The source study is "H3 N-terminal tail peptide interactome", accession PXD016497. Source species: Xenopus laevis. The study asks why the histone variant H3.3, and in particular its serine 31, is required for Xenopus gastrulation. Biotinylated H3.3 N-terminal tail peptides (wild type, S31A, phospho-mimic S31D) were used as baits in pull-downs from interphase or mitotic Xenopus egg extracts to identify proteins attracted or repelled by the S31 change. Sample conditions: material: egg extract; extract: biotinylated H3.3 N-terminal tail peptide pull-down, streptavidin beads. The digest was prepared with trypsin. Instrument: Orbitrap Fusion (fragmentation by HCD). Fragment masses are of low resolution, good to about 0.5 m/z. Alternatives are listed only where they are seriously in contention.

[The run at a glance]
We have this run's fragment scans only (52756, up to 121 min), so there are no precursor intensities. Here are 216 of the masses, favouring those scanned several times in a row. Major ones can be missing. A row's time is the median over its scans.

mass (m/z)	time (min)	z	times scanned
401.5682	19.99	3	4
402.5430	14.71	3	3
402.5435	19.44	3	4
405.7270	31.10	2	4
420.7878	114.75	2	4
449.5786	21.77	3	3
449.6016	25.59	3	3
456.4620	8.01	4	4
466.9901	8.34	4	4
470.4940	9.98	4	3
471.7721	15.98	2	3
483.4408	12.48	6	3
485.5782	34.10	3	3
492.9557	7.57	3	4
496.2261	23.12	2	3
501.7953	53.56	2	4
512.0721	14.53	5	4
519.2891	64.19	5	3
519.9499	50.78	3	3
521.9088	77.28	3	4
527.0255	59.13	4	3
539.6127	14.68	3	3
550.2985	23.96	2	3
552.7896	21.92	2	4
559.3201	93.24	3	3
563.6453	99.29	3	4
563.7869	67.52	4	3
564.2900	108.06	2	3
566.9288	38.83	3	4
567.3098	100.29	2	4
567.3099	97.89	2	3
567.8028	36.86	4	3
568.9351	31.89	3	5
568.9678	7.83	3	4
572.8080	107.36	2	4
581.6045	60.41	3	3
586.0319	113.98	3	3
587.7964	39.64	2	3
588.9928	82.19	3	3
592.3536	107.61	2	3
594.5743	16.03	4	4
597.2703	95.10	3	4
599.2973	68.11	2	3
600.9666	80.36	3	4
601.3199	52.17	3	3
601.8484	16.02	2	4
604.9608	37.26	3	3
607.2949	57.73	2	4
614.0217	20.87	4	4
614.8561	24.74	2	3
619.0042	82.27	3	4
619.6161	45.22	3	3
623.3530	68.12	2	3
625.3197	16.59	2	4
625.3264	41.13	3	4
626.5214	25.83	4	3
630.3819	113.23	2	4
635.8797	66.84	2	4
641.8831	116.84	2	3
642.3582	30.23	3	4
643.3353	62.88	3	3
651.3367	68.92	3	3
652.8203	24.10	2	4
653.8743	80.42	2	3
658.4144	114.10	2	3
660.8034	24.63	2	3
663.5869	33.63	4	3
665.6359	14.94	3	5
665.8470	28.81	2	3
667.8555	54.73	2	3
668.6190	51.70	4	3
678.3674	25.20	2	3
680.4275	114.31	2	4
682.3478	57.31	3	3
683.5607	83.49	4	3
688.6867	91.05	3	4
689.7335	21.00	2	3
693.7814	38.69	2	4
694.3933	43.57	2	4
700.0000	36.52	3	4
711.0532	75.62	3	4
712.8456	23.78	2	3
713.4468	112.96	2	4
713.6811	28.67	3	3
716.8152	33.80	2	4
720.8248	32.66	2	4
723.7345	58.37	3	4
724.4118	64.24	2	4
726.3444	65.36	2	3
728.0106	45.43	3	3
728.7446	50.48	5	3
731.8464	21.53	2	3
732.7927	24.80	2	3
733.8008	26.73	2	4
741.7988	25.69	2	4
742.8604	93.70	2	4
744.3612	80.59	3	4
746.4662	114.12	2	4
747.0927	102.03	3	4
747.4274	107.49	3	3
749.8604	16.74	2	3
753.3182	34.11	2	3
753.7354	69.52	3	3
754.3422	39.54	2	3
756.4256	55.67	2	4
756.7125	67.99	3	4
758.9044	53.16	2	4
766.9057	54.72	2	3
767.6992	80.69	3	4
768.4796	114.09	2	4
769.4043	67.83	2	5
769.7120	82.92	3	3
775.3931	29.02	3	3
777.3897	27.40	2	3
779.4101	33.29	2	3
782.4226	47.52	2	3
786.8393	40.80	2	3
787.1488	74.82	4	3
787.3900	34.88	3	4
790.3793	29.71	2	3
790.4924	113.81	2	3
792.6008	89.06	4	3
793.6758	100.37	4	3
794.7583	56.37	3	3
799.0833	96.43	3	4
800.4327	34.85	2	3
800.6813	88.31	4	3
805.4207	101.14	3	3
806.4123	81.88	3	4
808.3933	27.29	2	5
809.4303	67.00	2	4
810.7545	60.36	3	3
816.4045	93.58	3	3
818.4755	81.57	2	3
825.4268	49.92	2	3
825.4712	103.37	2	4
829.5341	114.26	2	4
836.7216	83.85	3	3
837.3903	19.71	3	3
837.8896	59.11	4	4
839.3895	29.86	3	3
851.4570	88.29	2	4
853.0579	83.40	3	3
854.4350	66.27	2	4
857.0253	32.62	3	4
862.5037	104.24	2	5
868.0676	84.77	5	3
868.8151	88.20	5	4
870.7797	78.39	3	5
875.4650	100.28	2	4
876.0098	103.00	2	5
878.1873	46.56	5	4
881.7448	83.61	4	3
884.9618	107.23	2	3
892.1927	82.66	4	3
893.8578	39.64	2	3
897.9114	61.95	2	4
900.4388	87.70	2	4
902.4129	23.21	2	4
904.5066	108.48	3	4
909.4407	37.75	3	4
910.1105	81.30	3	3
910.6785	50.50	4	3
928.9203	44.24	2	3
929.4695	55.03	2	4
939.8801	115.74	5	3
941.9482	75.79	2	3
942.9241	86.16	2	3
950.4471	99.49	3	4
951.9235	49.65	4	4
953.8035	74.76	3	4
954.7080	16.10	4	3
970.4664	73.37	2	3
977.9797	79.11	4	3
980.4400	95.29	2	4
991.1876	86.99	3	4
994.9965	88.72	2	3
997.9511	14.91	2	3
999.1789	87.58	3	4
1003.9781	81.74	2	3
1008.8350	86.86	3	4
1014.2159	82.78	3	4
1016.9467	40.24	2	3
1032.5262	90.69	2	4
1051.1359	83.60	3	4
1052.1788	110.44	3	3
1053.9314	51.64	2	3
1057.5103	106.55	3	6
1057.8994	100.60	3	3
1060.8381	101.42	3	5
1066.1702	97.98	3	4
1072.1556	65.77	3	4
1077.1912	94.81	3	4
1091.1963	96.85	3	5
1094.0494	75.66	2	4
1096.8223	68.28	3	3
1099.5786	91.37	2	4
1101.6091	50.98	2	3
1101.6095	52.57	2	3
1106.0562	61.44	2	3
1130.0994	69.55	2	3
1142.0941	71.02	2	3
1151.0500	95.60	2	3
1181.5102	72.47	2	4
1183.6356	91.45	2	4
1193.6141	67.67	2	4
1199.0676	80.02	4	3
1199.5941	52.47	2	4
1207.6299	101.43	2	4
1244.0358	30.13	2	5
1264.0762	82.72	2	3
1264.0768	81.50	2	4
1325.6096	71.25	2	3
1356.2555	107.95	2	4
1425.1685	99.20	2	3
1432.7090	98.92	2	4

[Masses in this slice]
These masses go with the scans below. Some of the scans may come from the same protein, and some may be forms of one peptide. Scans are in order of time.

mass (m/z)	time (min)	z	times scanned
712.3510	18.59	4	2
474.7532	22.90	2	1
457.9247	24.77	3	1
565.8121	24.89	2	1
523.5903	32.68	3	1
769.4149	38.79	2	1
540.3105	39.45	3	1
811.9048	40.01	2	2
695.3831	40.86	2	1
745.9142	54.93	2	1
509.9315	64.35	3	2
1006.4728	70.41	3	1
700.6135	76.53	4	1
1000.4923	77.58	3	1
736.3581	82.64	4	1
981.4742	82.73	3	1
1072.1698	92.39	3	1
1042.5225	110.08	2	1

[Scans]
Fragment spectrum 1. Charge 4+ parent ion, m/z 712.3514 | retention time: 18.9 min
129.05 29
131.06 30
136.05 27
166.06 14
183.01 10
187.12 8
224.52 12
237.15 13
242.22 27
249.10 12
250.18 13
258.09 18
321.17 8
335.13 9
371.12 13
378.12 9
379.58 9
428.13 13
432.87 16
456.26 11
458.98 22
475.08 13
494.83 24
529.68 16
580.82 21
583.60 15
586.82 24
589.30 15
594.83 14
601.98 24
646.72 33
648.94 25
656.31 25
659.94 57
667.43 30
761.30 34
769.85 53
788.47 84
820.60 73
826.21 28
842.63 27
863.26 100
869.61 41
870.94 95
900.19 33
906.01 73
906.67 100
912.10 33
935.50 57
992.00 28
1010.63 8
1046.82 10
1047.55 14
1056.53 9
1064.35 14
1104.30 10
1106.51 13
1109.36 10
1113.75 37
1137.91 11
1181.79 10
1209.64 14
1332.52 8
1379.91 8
Peak identities: y6 at 788.47 | y7 2+ at 458.98 | y12 2+ at 769.85 | y13 2+ at 820.60 | y14 2+ at 870.94 | y15 2+ at 935.50 | y16 2+ at 992.00 | y18 2+ at 1113.75 | y20 3+ at 826.21 | y22 3+ at 912.10 | b2 at 242.22 | b3 at 371.12 | b7 2+ at 432.87 | b9 at 1106.51 | y5-H2O 2+ at 321.17 | a4 at 456.26 | immonium Y at 136.05
Candidate peptides: {"IQEIHDQLETTNSEYEKEKLNER": "99%"}
Protein: 60 kDa heat shock protein, mitochondrial (hspd1.L, A0A1L8EX90)

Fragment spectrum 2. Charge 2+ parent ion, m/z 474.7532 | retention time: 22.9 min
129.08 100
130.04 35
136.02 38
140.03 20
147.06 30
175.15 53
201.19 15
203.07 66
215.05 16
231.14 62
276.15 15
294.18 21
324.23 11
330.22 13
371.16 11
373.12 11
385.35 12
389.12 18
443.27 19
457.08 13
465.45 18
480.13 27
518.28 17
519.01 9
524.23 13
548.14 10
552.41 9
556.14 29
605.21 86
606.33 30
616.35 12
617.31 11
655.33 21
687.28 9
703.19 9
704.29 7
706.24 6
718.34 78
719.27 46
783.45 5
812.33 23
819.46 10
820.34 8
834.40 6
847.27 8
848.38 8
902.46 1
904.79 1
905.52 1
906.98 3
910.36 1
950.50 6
Peak identities: y1 at 175.15 | y2 at 276.15 | y3 at 389.12 | y4 at 518.28 | y5 at 605.21 | y6 at 718.34 | y7 at 847.27 | b2 at 231.14 | y3-H2O at 371.16 | b6-H2O at 655.33 | a2 at 203.07 | y5 iso1 at 606.33 | y6 iso1 at 719.27
Candidate peptides: {"TEISELTR": "99%"}
Protein: Keratin, type II cytoskeletal 8 (P08776) (or a close relative)

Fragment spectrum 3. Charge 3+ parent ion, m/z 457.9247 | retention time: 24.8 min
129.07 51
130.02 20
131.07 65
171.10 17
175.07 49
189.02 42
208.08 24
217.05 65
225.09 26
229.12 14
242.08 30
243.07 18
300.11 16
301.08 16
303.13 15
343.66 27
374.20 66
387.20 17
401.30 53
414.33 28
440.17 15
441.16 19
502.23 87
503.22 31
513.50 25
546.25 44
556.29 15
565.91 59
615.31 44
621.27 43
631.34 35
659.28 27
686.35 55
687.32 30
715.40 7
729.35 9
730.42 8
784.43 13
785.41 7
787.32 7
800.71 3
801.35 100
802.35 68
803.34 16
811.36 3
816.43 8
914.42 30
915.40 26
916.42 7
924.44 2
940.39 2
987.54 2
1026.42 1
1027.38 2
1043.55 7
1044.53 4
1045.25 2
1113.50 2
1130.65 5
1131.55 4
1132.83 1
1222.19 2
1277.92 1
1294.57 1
Peak identities: y1 at 175.07 | y2 at 303.13 | y3 at 374.20 | y4 at 502.23 | y5 at 615.31 | y6 at 686.35 | y7 at 801.35 | y7 2+ at 401.30 | y8 at 914.42 | y9 at 1043.55 | y10 at 1130.65 | y10 2+ at 565.91 | b2 at 242.08 | b2-NH3 at 225.09 | b4-H2O at 440.17 | b4-NH3 at 441.16 | a3 at 301.08 | a7 at 729.35 | y6 2+ or b6 2+ at 343.66 | y4 iso1 at 503.22 | y6 iso1 at 687.32 | y9 iso1 at 1044.53 | y10 iso1 at 1131.55
Candidate peptides: {"LQSEIDALKAQR": "99%"}
Protein: Keratin, type II cytoskeletal 8 (P08776) (or a close relative)

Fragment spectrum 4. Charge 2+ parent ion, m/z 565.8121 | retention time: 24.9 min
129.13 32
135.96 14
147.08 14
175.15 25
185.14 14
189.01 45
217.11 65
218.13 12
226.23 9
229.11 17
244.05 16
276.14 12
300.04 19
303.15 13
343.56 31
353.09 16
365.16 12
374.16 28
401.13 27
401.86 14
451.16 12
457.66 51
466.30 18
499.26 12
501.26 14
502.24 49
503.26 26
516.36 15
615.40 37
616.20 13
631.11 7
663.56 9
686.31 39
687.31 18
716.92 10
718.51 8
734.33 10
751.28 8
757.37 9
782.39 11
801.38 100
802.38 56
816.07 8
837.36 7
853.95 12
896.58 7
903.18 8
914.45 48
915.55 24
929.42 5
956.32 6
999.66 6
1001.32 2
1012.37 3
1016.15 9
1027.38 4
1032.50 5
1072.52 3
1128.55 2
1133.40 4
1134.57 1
Against scan 3, the neutral mass is about 241.14 Da lighter. The peaks in common include that scan's y2, y3, y4, y5, y6, y7, y7 2+ and y8.
Peak identities: y1 at 175.15 | y2 at 303.15 | y3 at 374.16 | y4 at 502.24 | y5 at 615.40 | y6 at 686.31 | y6 2+ at 343.56 | y7 at 801.38 | y7 2+ at 401.13 | y8 at 914.45 | y8 2+ at 457.66 | b2 at 217.11 | b5 at 516.36 | b7 at 757.37 | b9 at 956.32 | y8-H2O at 896.58 | a2 at 189.01 | y5 iso1 at 616.20 | y6 iso1 at 687.31 | y7 iso1 at 802.38 | y8 iso1 at 915.55
Candidate peptides: {"SEIDALKAQR": "99%"}
Protein: Keratin, type II cytoskeletal 8 (P08776) (or a close relative)

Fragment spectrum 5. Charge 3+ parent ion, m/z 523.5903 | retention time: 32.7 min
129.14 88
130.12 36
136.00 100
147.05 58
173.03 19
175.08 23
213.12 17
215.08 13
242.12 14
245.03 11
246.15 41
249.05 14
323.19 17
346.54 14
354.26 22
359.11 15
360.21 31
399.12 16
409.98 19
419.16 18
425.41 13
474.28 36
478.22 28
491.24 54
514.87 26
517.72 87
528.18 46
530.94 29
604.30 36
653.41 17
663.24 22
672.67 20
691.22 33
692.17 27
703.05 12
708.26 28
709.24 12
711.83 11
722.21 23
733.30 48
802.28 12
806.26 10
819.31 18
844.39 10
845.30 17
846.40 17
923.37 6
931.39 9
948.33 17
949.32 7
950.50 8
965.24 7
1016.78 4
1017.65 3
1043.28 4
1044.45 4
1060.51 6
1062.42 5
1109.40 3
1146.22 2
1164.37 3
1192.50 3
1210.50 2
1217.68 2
Peak identities: y1 at 147.05 | y2 at 246.15 | y3 at 360.21 | y4 at 491.24 | y5 at 604.30 | y6 at 733.30 | b5 at 708.26 | b6 2+ at 419.16 | b7 at 965.24 | y1-H2O at 129.14 | y7-NH3 at 844.39 | b2-H2O at 242.12 | b3-NH3 at 399.12 | b4-NH3 at 528.18 | b5-NH3 at 691.22 | b6-NH3 at 819.31 | b7-NH3 at 948.33 | b8-H2O at 1060.51 | b8-H2O 2+ at 530.94 | b9-NH3 at 1192.50 | b10-H2O 2+ at 653.41 | b7-H2O 2+ or y4-NH3 at 474.28 | b11 2+ or y11-H2O 2+ at 711.83 | p-H2O 3+ at 517.72 | immonium Y at 136.00 | b5 iso1 at 709.24 | b7-NH3 iso1 at 949.32
Candidate peptides: {"QMREYQELMNVK": "99%"}
Protein: a variant or close relative of Keratin, type II cytoskeletal 8 (P08776)

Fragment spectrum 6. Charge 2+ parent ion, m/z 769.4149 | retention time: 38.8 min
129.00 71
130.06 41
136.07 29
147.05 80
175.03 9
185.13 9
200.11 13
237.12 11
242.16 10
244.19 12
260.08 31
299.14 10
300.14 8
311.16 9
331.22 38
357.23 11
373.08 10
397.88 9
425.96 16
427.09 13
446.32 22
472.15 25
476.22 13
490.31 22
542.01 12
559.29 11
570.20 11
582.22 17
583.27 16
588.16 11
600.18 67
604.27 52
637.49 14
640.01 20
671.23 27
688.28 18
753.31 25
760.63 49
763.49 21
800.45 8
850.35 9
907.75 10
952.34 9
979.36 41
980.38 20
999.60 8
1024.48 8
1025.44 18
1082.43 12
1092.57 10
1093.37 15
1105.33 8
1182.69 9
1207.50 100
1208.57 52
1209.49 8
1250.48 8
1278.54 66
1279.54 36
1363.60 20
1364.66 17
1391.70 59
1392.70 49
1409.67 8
Peak identities: y1 at 147.05 | y2 at 260.08 | y3 at 331.22 | y4 at 446.32 | y5 at 559.29 | y6 at 688.28 | y11 2+ at 637.49 | b6 at 763.49 | b7 at 850.35 | b8 at 979.36 | b8 2+ at 490.31 | b9 at 1092.57 | b10 at 1207.50 | b10 2+ at 604.27 | b11 at 1278.54 | b11 2+ at 640.01 | b12 at 1391.70 | y1-H2O at 129.00 | y2-H2O at 242.16 | y9-NH3 at 999.60 | a2 at 237.12 | p-H2O 2+ at 760.63 | b8 iso1 at 980.38 | b10 iso1 at 1208.57 | b11 iso1 at 1279.54 | b12 iso1 at 1392.70
Candidate peptides: {"YTTRLQSEIDALK": "99%"}
Protein: Keratin, type II cytoskeletal 8 (P08776) (or a close relative)

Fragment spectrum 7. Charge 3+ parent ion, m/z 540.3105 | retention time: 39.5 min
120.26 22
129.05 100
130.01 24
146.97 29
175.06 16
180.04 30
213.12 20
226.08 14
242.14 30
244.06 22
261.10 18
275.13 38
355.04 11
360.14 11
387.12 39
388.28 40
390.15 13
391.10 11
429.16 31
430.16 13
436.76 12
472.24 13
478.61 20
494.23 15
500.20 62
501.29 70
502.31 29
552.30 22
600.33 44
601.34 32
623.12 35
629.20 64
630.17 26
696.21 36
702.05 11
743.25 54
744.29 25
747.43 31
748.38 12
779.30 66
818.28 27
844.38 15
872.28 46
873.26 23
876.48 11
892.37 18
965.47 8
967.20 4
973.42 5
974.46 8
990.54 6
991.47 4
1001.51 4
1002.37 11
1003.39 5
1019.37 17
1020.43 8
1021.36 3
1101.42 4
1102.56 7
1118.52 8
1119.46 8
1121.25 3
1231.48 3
Peak identities: y1 at 146.97 | y2 at 275.13 | y3 at 388.28 | y4 at 501.29 | y5 at 600.33 | y6 at 747.43 | y7 at 876.48 | y8 at 990.54 | y9 at 1119.46 | b3 at 387.12 | b4 at 500.20 | b5 at 629.20 | b6 at 743.25 | b7 at 872.28 | b7 2+ at 436.76 | b8 at 1019.37 | b9 at 1118.52 | b10 at 1231.48 | y8-NH3 at 973.42 | y9-NH3 at 1102.56 | b8-H2O at 1001.51 | b8-NH3 at 1002.37 | b9-NH3 at 1101.42 | a4 at 472.24 | a1 or y1-H2O at 129.05 | y4 iso1 at 502.31 | b5 iso1 at 630.17 | b6 iso1 at 744.29 | y6 iso1 at 748.38 | b7 iso1 at 873.26 | y8 iso1 at 991.47 | b8-NH3 iso1 at 1003.39 | b8 iso1 at 1020.43
Candidate peptides: {"RTELENEFVLLKK": "99%"}
Protein: Keratin, type II cytoskeletal 8 (P08776) (or a close relative)

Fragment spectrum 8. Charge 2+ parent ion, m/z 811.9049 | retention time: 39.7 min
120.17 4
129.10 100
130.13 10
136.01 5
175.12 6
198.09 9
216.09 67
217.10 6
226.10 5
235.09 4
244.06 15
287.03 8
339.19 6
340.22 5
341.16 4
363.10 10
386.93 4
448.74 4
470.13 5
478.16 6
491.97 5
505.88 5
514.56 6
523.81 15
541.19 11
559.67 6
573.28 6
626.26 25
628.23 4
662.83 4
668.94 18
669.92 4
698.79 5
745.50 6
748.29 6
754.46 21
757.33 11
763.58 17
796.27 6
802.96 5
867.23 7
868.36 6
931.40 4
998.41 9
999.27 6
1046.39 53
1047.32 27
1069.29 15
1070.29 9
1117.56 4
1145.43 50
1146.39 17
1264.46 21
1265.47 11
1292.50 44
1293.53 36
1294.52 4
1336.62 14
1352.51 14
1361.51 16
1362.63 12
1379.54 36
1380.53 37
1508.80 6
Peak identities: y2 at 244.06 | y4 at 478.16 | b5 at 541.19 | b6 at 628.23 | b7 at 757.33 | b9 at 931.40 | b10 at 1046.39 | b10 2+ at 523.81 | b11 at 1145.43 | b11 2+ at 573.28 | b12 at 1292.50 | b13 at 1379.54 | y2-H2O at 226.10 | b13-H2O at 1361.51 | a12 at 1264.46 | y14 2+ or b14 2+ at 754.46 | p-H2O 2+ at 802.96 | b10 iso1 at 1047.32 | b11 iso1 at 1146.39 | b12 iso1 at 1293.53 | b13-H2O iso1 at 1362.63 | b13 iso1 at 1380.53
Candidate peptides: {"DGRVLSESSDVFSKP": "99%"}
Protein: Keratin, type II cytoskeletal 8 (P08776) (or a close relative)

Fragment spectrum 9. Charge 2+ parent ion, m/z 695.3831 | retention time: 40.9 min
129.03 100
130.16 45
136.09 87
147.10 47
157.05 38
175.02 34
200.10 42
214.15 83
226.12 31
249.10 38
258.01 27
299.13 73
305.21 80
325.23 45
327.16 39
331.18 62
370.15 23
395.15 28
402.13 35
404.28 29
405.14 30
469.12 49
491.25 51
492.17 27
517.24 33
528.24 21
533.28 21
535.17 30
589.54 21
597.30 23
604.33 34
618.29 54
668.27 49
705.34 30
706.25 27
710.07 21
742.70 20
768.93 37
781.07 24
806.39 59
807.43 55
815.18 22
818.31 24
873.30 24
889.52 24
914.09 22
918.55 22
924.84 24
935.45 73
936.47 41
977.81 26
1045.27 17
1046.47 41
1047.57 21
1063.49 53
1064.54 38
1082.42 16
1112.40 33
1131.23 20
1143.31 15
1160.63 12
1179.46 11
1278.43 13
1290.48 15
Peak identities: y1 at 147.10 | y3 at 305.21 | y4 at 404.28 | y5 at 491.25 | y6 at 604.33 | y7 at 705.34 | y8 at 806.39 | y9 at 935.45 | y10 at 1063.49 | b2 at 157.05 | b3 at 214.15 | b4 at 327.16 | a2 at 129.03 | a4 at 299.13 | y9 iso1 at 936.47 | y10 iso1 at 1064.54
Candidate peptides: {"VGGLQETTLSVTGK": "99%"}
Protein: Supervillin isoform X1 (LOC108719847, A0A8J1L1B5)

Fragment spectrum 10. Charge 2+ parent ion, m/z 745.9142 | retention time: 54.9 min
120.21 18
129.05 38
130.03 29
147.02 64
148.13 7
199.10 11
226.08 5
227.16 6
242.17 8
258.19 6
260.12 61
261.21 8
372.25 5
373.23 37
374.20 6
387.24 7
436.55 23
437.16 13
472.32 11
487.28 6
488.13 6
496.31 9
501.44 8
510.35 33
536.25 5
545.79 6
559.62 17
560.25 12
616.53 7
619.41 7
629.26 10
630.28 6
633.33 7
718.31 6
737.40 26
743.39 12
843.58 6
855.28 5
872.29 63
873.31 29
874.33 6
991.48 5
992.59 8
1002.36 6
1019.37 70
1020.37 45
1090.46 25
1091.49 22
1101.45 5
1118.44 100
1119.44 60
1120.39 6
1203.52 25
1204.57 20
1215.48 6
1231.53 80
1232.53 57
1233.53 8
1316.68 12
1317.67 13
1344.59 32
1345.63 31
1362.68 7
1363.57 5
Against scan 7, this peptide measures about 128.10 Da lighter. Shared peaks include scan 7's b5, b6, b7, b7 2+, b8, b9, b10 and y1. Moved by the same mass: scan 7's y3 to 260.12 (y2 here), y4 to 373.23 (y3 here), y5 to 472.32 (y4 here), y6 to 619.41 (y5 here), y9 to 991.48 (y8 here).
Peak identities: y1 at 147.02 | y2 at 260.12 | y3 at 373.23 | y4 at 472.32 | y5 at 619.41 | y8 at 991.48 | y8 2+ at 496.31 | b2 at 258.19 | b3 at 387.24 | b5 at 629.26 | b6 at 743.39 | b7 at 872.29 | b7 2+ at 436.55 | b8 at 1019.37 | b8 2+ at 510.35 | b9 at 1118.44 | b9 2+ at 559.62 | b10 at 1231.53 | b11 at 1344.59 | y2-H2O at 242.17 | y8-H2O 2+ at 487.28 | y10-H2O at 1215.48 | y11-NH3 at 1317.67 | b7-NH3 at 855.28 | b8-NH3 at 1002.36 | b9-NH3 at 1101.45 | a1 at 129.05 | a9 at 1090.46 | a10 at 1203.52 | y11-H2O or a11 at 1316.68 | y3 iso1 at 374.20 | b7 iso1 at 873.31 | b8 iso1 at 1020.37 | b9 iso1 at 1119.44 | b10 iso1 at 1232.53 | b11 iso1 at 1345.63
Candidate peptides: {"RTELENEFVLLK": "99%"}
Protein: Keratin, type II cytoskeletal 8 (P08776) (or a close relative)

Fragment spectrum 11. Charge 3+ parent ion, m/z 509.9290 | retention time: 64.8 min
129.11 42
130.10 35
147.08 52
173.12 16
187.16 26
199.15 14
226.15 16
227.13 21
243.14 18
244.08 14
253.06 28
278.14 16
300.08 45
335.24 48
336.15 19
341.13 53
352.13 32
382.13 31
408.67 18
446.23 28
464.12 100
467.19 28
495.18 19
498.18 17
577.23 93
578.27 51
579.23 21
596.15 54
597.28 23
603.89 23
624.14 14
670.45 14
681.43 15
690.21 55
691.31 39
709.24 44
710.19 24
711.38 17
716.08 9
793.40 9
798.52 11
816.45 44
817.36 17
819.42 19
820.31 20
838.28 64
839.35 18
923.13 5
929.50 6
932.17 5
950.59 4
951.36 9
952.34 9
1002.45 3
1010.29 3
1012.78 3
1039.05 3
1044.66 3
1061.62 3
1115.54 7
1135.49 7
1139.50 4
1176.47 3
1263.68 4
Peak identities: y1 at 147.08 | y2 at 278.14 | y3 at 335.24 | y4 at 464.12 | y5 at 577.23 | y6 at 690.21 | y7 at 819.42 | y9 at 1061.62 | y10 at 1176.47 | b3 at 352.13 | b4 at 467.19 | b5 at 596.15 | b6 at 709.24 | b7 at 838.28 | b8 at 951.36 | y1-H2O at 129.11 | y4-H2O at 446.23 | b7-H2O at 820.31 | a2 at 187.16 | b6 iso1 at 710.19 | b7 iso1 at 839.35
Candidate peptides: {"TLHDELEIIEGMK": "99%"}
Protein: 60 kDa heat shock protein, mitochondrial (hspd1.L, A0A1L8EX90)

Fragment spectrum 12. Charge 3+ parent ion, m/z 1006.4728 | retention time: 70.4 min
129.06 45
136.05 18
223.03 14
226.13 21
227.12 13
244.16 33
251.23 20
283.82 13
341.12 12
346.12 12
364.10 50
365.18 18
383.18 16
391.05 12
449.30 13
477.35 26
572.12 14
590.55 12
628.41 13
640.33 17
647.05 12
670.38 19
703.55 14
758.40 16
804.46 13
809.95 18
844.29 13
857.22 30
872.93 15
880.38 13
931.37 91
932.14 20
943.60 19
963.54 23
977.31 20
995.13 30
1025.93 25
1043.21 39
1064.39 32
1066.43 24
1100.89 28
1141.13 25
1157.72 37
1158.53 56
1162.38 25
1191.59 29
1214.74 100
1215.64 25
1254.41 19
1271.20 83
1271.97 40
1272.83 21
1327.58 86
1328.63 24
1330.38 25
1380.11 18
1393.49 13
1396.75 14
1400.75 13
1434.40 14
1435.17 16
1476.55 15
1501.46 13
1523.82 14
Peak identities: y3 at 391.05 | y8 at 880.38 | y10 at 1066.43 | y13 2+ at 670.38 | y18 2+ at 977.31 | y19 2+ at 1043.21 | y20 2+ at 1100.89 | y21 2+ at 1157.72 | y22 2+ at 1214.74 | y23 2+ at 1271.20 | y24 2+ at 1327.58 | y25 3+ at 931.37 | b3 at 364.10 | b4 at 477.35 | b5 at 590.55 | b6 at 703.55 | b9 at 1064.39 | b13 2+ at 758.40 | y2-H2O at 244.16 | b3-H2O at 346.12 | b12-H2O at 1400.75 | a4 at 449.30 | immonium Y at 136.05 | b3 iso1 at 365.18
Candidate peptides: {"LLHLLLDDMPTRPYSADGEGGMEDESR": "99%"}
Protein: MGC83295 protein (nup205.S, Q642R6)

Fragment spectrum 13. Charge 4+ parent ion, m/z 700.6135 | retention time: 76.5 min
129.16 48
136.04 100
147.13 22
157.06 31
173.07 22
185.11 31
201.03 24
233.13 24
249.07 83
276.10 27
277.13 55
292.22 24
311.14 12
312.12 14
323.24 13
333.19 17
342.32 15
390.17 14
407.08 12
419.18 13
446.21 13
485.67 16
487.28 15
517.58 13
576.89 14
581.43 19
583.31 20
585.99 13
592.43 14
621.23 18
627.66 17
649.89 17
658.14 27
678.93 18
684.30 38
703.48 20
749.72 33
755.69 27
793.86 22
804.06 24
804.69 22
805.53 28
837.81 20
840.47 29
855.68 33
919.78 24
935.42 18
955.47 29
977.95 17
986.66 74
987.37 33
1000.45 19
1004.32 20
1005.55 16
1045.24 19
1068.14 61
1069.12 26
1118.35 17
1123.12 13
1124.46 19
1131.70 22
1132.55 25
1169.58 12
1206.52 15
Peak identities: y3 at 333.19 | y4 at 446.21 | y5 at 583.31 | y5 2+ at 292.22 | y6 at 684.30 | y8 at 840.47 | y9 at 955.47 | y10 at 1118.35 | y18 2+ at 986.66 | y18 3+ at 658.14 | y19 2+ at 1068.14 | y20 2+ at 1132.55 | b2 at 277.13 | b3 at 390.17 | y1-H2O at 157.06 | a2 at 249.07 | immonium Y at 136.04
Candidate peptides: {"LYLFQYPIRPASMTYDGVTHLSAR": "99%"}
Protein: MGC78924 protein (polr3e.L, Q6IP64)

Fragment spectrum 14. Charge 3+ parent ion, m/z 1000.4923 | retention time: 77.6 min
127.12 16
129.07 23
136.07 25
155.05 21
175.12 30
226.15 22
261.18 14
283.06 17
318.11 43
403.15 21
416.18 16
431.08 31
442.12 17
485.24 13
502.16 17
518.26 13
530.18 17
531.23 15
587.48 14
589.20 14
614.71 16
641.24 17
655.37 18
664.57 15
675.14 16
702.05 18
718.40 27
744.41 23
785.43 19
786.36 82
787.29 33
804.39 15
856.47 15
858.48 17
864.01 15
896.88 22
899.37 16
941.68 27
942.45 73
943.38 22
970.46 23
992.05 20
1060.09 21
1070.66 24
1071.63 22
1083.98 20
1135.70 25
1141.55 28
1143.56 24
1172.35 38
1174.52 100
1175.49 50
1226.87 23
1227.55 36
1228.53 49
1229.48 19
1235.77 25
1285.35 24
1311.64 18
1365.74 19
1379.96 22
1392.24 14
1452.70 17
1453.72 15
Peak identities: y1 at 175.12 | y3 at 416.18 | y4 at 531.23 | y7 at 786.36 | y9 at 970.46 | y11 at 1141.55 | y12 at 1228.53 | y13 at 1365.74 | y14 at 1452.70 | y17 2+ at 942.45 | y20 2+ at 1070.66 | y23 2+ at 1235.77 | y24 2+ at 1285.35 | b2 at 155.05 | b3 at 318.11 | b4 at 431.08 | b5 at 530.18 | b6-NH3 at 641.24 | a2 at 127.12 | a4 at 403.15 | y8 or b9-H2O at 899.37 | immonium Y at 136.07 | y7 iso1 at 787.29 | y12 iso1 at 1229.48 | y14 iso1 at 1453.72
Candidate peptides: {"GPYLVQSDGTVPFWSHSGNAIPSADQIR": "99%"}
Protein: L-type lectin-like domain-containing protein (XELAEV_18011047mg, A0A974DVY1)

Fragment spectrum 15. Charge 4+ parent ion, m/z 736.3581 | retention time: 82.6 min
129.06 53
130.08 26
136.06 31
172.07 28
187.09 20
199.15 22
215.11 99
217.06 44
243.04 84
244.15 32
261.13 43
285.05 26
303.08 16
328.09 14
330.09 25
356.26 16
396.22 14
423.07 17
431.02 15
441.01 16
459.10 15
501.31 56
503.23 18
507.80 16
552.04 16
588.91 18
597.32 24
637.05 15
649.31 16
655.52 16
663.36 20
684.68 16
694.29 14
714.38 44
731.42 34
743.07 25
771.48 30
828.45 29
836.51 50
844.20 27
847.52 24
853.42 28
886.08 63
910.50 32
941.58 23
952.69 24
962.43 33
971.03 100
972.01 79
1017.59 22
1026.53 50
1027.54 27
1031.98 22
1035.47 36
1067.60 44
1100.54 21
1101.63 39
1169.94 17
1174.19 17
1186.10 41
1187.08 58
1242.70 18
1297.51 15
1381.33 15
Peak identities: y2 at 261.13 | y4 at 503.23 | y7 at 910.50 | y11 2+ at 714.38 | y13 2+ at 836.51 | y14 2+ at 886.08 | y16 2+ at 971.03 | y17 2+ at 1035.47 | y18 2+ at 1100.54 | y20 2+ at 1186.10 | y21 2+ at 1242.70 | b2 at 243.04 | b3 at 330.09 | b4 at 459.10 | y1-H2O at 129.06 | y3-H2O at 356.26 | a2 at 215.11 | immonium Y at 136.06
Candidate peptides: {"LESELGNMQGLVEDFKNKYEDEINK": "99%"}
Protein: a variant or close relative of Keratin, type II cytoskeletal 8 (P08776)

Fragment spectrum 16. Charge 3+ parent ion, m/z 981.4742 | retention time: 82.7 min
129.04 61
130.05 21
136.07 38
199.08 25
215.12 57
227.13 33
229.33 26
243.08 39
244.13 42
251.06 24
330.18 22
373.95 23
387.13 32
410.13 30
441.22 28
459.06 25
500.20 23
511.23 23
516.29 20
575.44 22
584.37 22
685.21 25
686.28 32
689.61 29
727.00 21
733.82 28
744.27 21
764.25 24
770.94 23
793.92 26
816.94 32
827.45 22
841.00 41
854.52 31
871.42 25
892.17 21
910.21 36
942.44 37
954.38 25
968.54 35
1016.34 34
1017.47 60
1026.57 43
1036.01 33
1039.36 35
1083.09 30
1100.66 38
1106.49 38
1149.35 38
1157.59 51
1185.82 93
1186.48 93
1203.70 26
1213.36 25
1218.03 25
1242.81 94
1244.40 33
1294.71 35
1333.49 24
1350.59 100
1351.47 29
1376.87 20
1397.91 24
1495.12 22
Same neutral mass as scan 15, at another charge and at about the same time. The peaks in common include scan 15's b2, b3, b4, y7, y18 2+, y20 2+ and y21 2+.
Peak identities: y7 at 910.21 | y15 2+ at 942.44 | y18 2+ at 1100.66 | y19 2+ at 1157.59 | y20 2+ at 1186.48 | y21 2+ at 1242.81 | y23 2+ at 1350.59 | b2 at 243.08 | b3 at 330.18 | b4 at 459.06 | b18 2+ at 1017.47 | y1-H2O at 129.04 | y13-H2O 2+ at 827.45 | b4-H2O at 441.22 | a2 at 215.12 | immonium Y at 136.07
Candidate peptides: {"LESELGNMQGLVEDFKNKYEDEINK": "90%"}
Protein: a variant or close relative of Keratin, type II cytoskeletal 8 (P08776)

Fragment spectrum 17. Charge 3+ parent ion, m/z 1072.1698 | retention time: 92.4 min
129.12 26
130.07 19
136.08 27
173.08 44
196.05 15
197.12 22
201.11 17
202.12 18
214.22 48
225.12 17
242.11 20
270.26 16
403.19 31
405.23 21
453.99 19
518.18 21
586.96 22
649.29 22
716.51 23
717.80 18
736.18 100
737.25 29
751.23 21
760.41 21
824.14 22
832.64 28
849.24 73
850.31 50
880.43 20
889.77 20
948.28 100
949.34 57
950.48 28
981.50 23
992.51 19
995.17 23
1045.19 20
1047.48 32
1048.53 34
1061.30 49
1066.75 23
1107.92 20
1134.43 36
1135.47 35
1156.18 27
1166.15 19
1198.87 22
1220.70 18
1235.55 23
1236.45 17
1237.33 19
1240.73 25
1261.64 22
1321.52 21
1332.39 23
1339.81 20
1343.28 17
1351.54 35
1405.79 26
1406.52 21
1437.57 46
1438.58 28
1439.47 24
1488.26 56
Peak identities: y3 at 403.19 | y3 2+ at 202.12 | y4 at 518.18 | y5 at 649.29 | y6 at 736.18 | y7 at 849.24 | y8 at 948.28 | y9 at 1047.48 | y10 at 1134.43 | y11 at 1235.55 | y13 at 1437.57 | y24 2+ at 1405.79 | b2 at 242.11 | b3 at 405.23 | b8 at 1061.30 | b10 at 1321.52 | b13 2+ at 832.64 | b14 2+ at 889.77 | b24 2+ at 1406.52 | b14-H2O 2+ at 880.43 | b16-H2O 2+ at 981.50 | a2 at 214.22 | immonium Y at 136.08 | y6 iso1 at 737.25 | y7 iso1 at 850.31 | y8 iso1 at 949.34 | y11 iso1 at 1236.45 | y13 iso1 at 1438.58
Candidate peptides: {"QLYEEELREMQSQISDTSVVLSMDNNR": "98%"}
Protein: Keratin, type II cytoskeletal 8 (P08776) (or a close relative)

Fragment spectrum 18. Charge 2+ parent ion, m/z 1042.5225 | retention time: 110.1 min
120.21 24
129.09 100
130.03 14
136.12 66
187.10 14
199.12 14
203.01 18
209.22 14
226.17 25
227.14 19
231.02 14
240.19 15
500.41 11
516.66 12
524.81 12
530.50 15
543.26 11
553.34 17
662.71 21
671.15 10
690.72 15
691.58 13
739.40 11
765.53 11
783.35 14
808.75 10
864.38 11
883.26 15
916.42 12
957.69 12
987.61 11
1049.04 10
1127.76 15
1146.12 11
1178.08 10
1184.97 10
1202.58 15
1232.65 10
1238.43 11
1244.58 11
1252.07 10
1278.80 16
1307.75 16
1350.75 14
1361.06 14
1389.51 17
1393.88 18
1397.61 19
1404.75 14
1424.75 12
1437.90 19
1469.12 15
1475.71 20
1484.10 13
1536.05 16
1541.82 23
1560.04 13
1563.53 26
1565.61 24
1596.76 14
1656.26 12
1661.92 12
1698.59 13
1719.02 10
Peak identities: y9 at 987.61 | y13 at 1541.82 | b2 at 203.01 | b5 at 543.26 | y1-H2O at 129.09 | y8 or b8-H2O at 916.42 | immonium F at 120.21 | immonium Y at 136.12
Candidate peptides: {"MAILNFDEYALNKEGIDK": "90%"}
Protein: FH1/FH2 domain-containing protein 3 isoform X1 (fhod3.L, A0A8J1KXP5)

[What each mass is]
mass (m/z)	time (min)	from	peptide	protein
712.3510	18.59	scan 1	IQEIHDQLETTNSEYEKEKLNER	hspd1.L
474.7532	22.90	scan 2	TEISELTR	Keratin, type II cytoskeletal 8 (P08776) (or a close relative)
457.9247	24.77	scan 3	LQSEIDALKAQR	Keratin, type II cytoskeletal 8 (P08776) (or a close relative)
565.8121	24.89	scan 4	SEIDALKAQR	Keratin, type II cytoskeletal 8 (P08776) (or a close relative)
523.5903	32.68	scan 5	QMREYQELMNVK	a variant or close relative of Keratin, type II cytoskeletal 8 (P08776)
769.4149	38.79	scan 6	YTTRLQSEIDALK	Keratin, type II cytoskeletal 8 (P08776) (or a close relative)
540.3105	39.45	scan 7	RTELENEFVLLKK	Keratin, type II cytoskeletal 8 (P08776) (or a close relative)
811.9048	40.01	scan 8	DGRVLSESSDVFSKP	Keratin, type II cytoskeletal 8 (P08776) (or a close relative)
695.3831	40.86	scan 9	VGGLQETTLSVTGK	Supervillin isoform X1 (A0A8J1L1B5)
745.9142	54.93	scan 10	RTELENEFVLLK	Keratin, type II cytoskeletal 8 (P08776) (or a close relative)
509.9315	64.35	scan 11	TLHDELEIIEGMK	hspd1.L
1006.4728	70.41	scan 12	LLHLLLDDMPTRPYSADGEGGMEDESR	nup205.S
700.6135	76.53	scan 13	LYLFQYPIRPASMTYDGVTHLSAR	polr3e.L
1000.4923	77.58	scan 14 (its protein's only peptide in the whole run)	GPYLVQSDGTVPFWSHSGNAIPSADQIR	L-type lectin-like domain-containing protein (A0A974DVY1) (rests on one peptide)
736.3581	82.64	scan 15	LESELGNMQGLVEDFKNKYEDEINK	a variant or close relative of Keratin, type II cytoskeletal 8 (P08776)
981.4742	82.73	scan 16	LESELGNMQGLVEDFKNKYEDEINK	a variant or close relative of Keratin, type II cytoskeletal 8 (P08776)
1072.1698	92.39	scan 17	QLYEEELREMQSQISDTSVVLSMDNNR	Keratin, type II cytoskeletal 8 (P08776) (or a close relative)
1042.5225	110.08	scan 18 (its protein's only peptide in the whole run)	MAILNFDEYALNKEGIDK	fhod3.L (rests on one peptide)

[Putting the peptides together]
- Scans 1 and 11: 2 peptides of 60 kDa heat shock protein, mitochondrial (hspd1.L, A0A1L8EX90). These scans cover residues 206-218 and 371-393 of its 576 residues.
- Scans 2, 3, 4, 5, 6, 7, 8, 10, 15, 16 and 17: 10 peptides of Keratin, type II cytoskeletal 8 (P08776) or of its close relatives.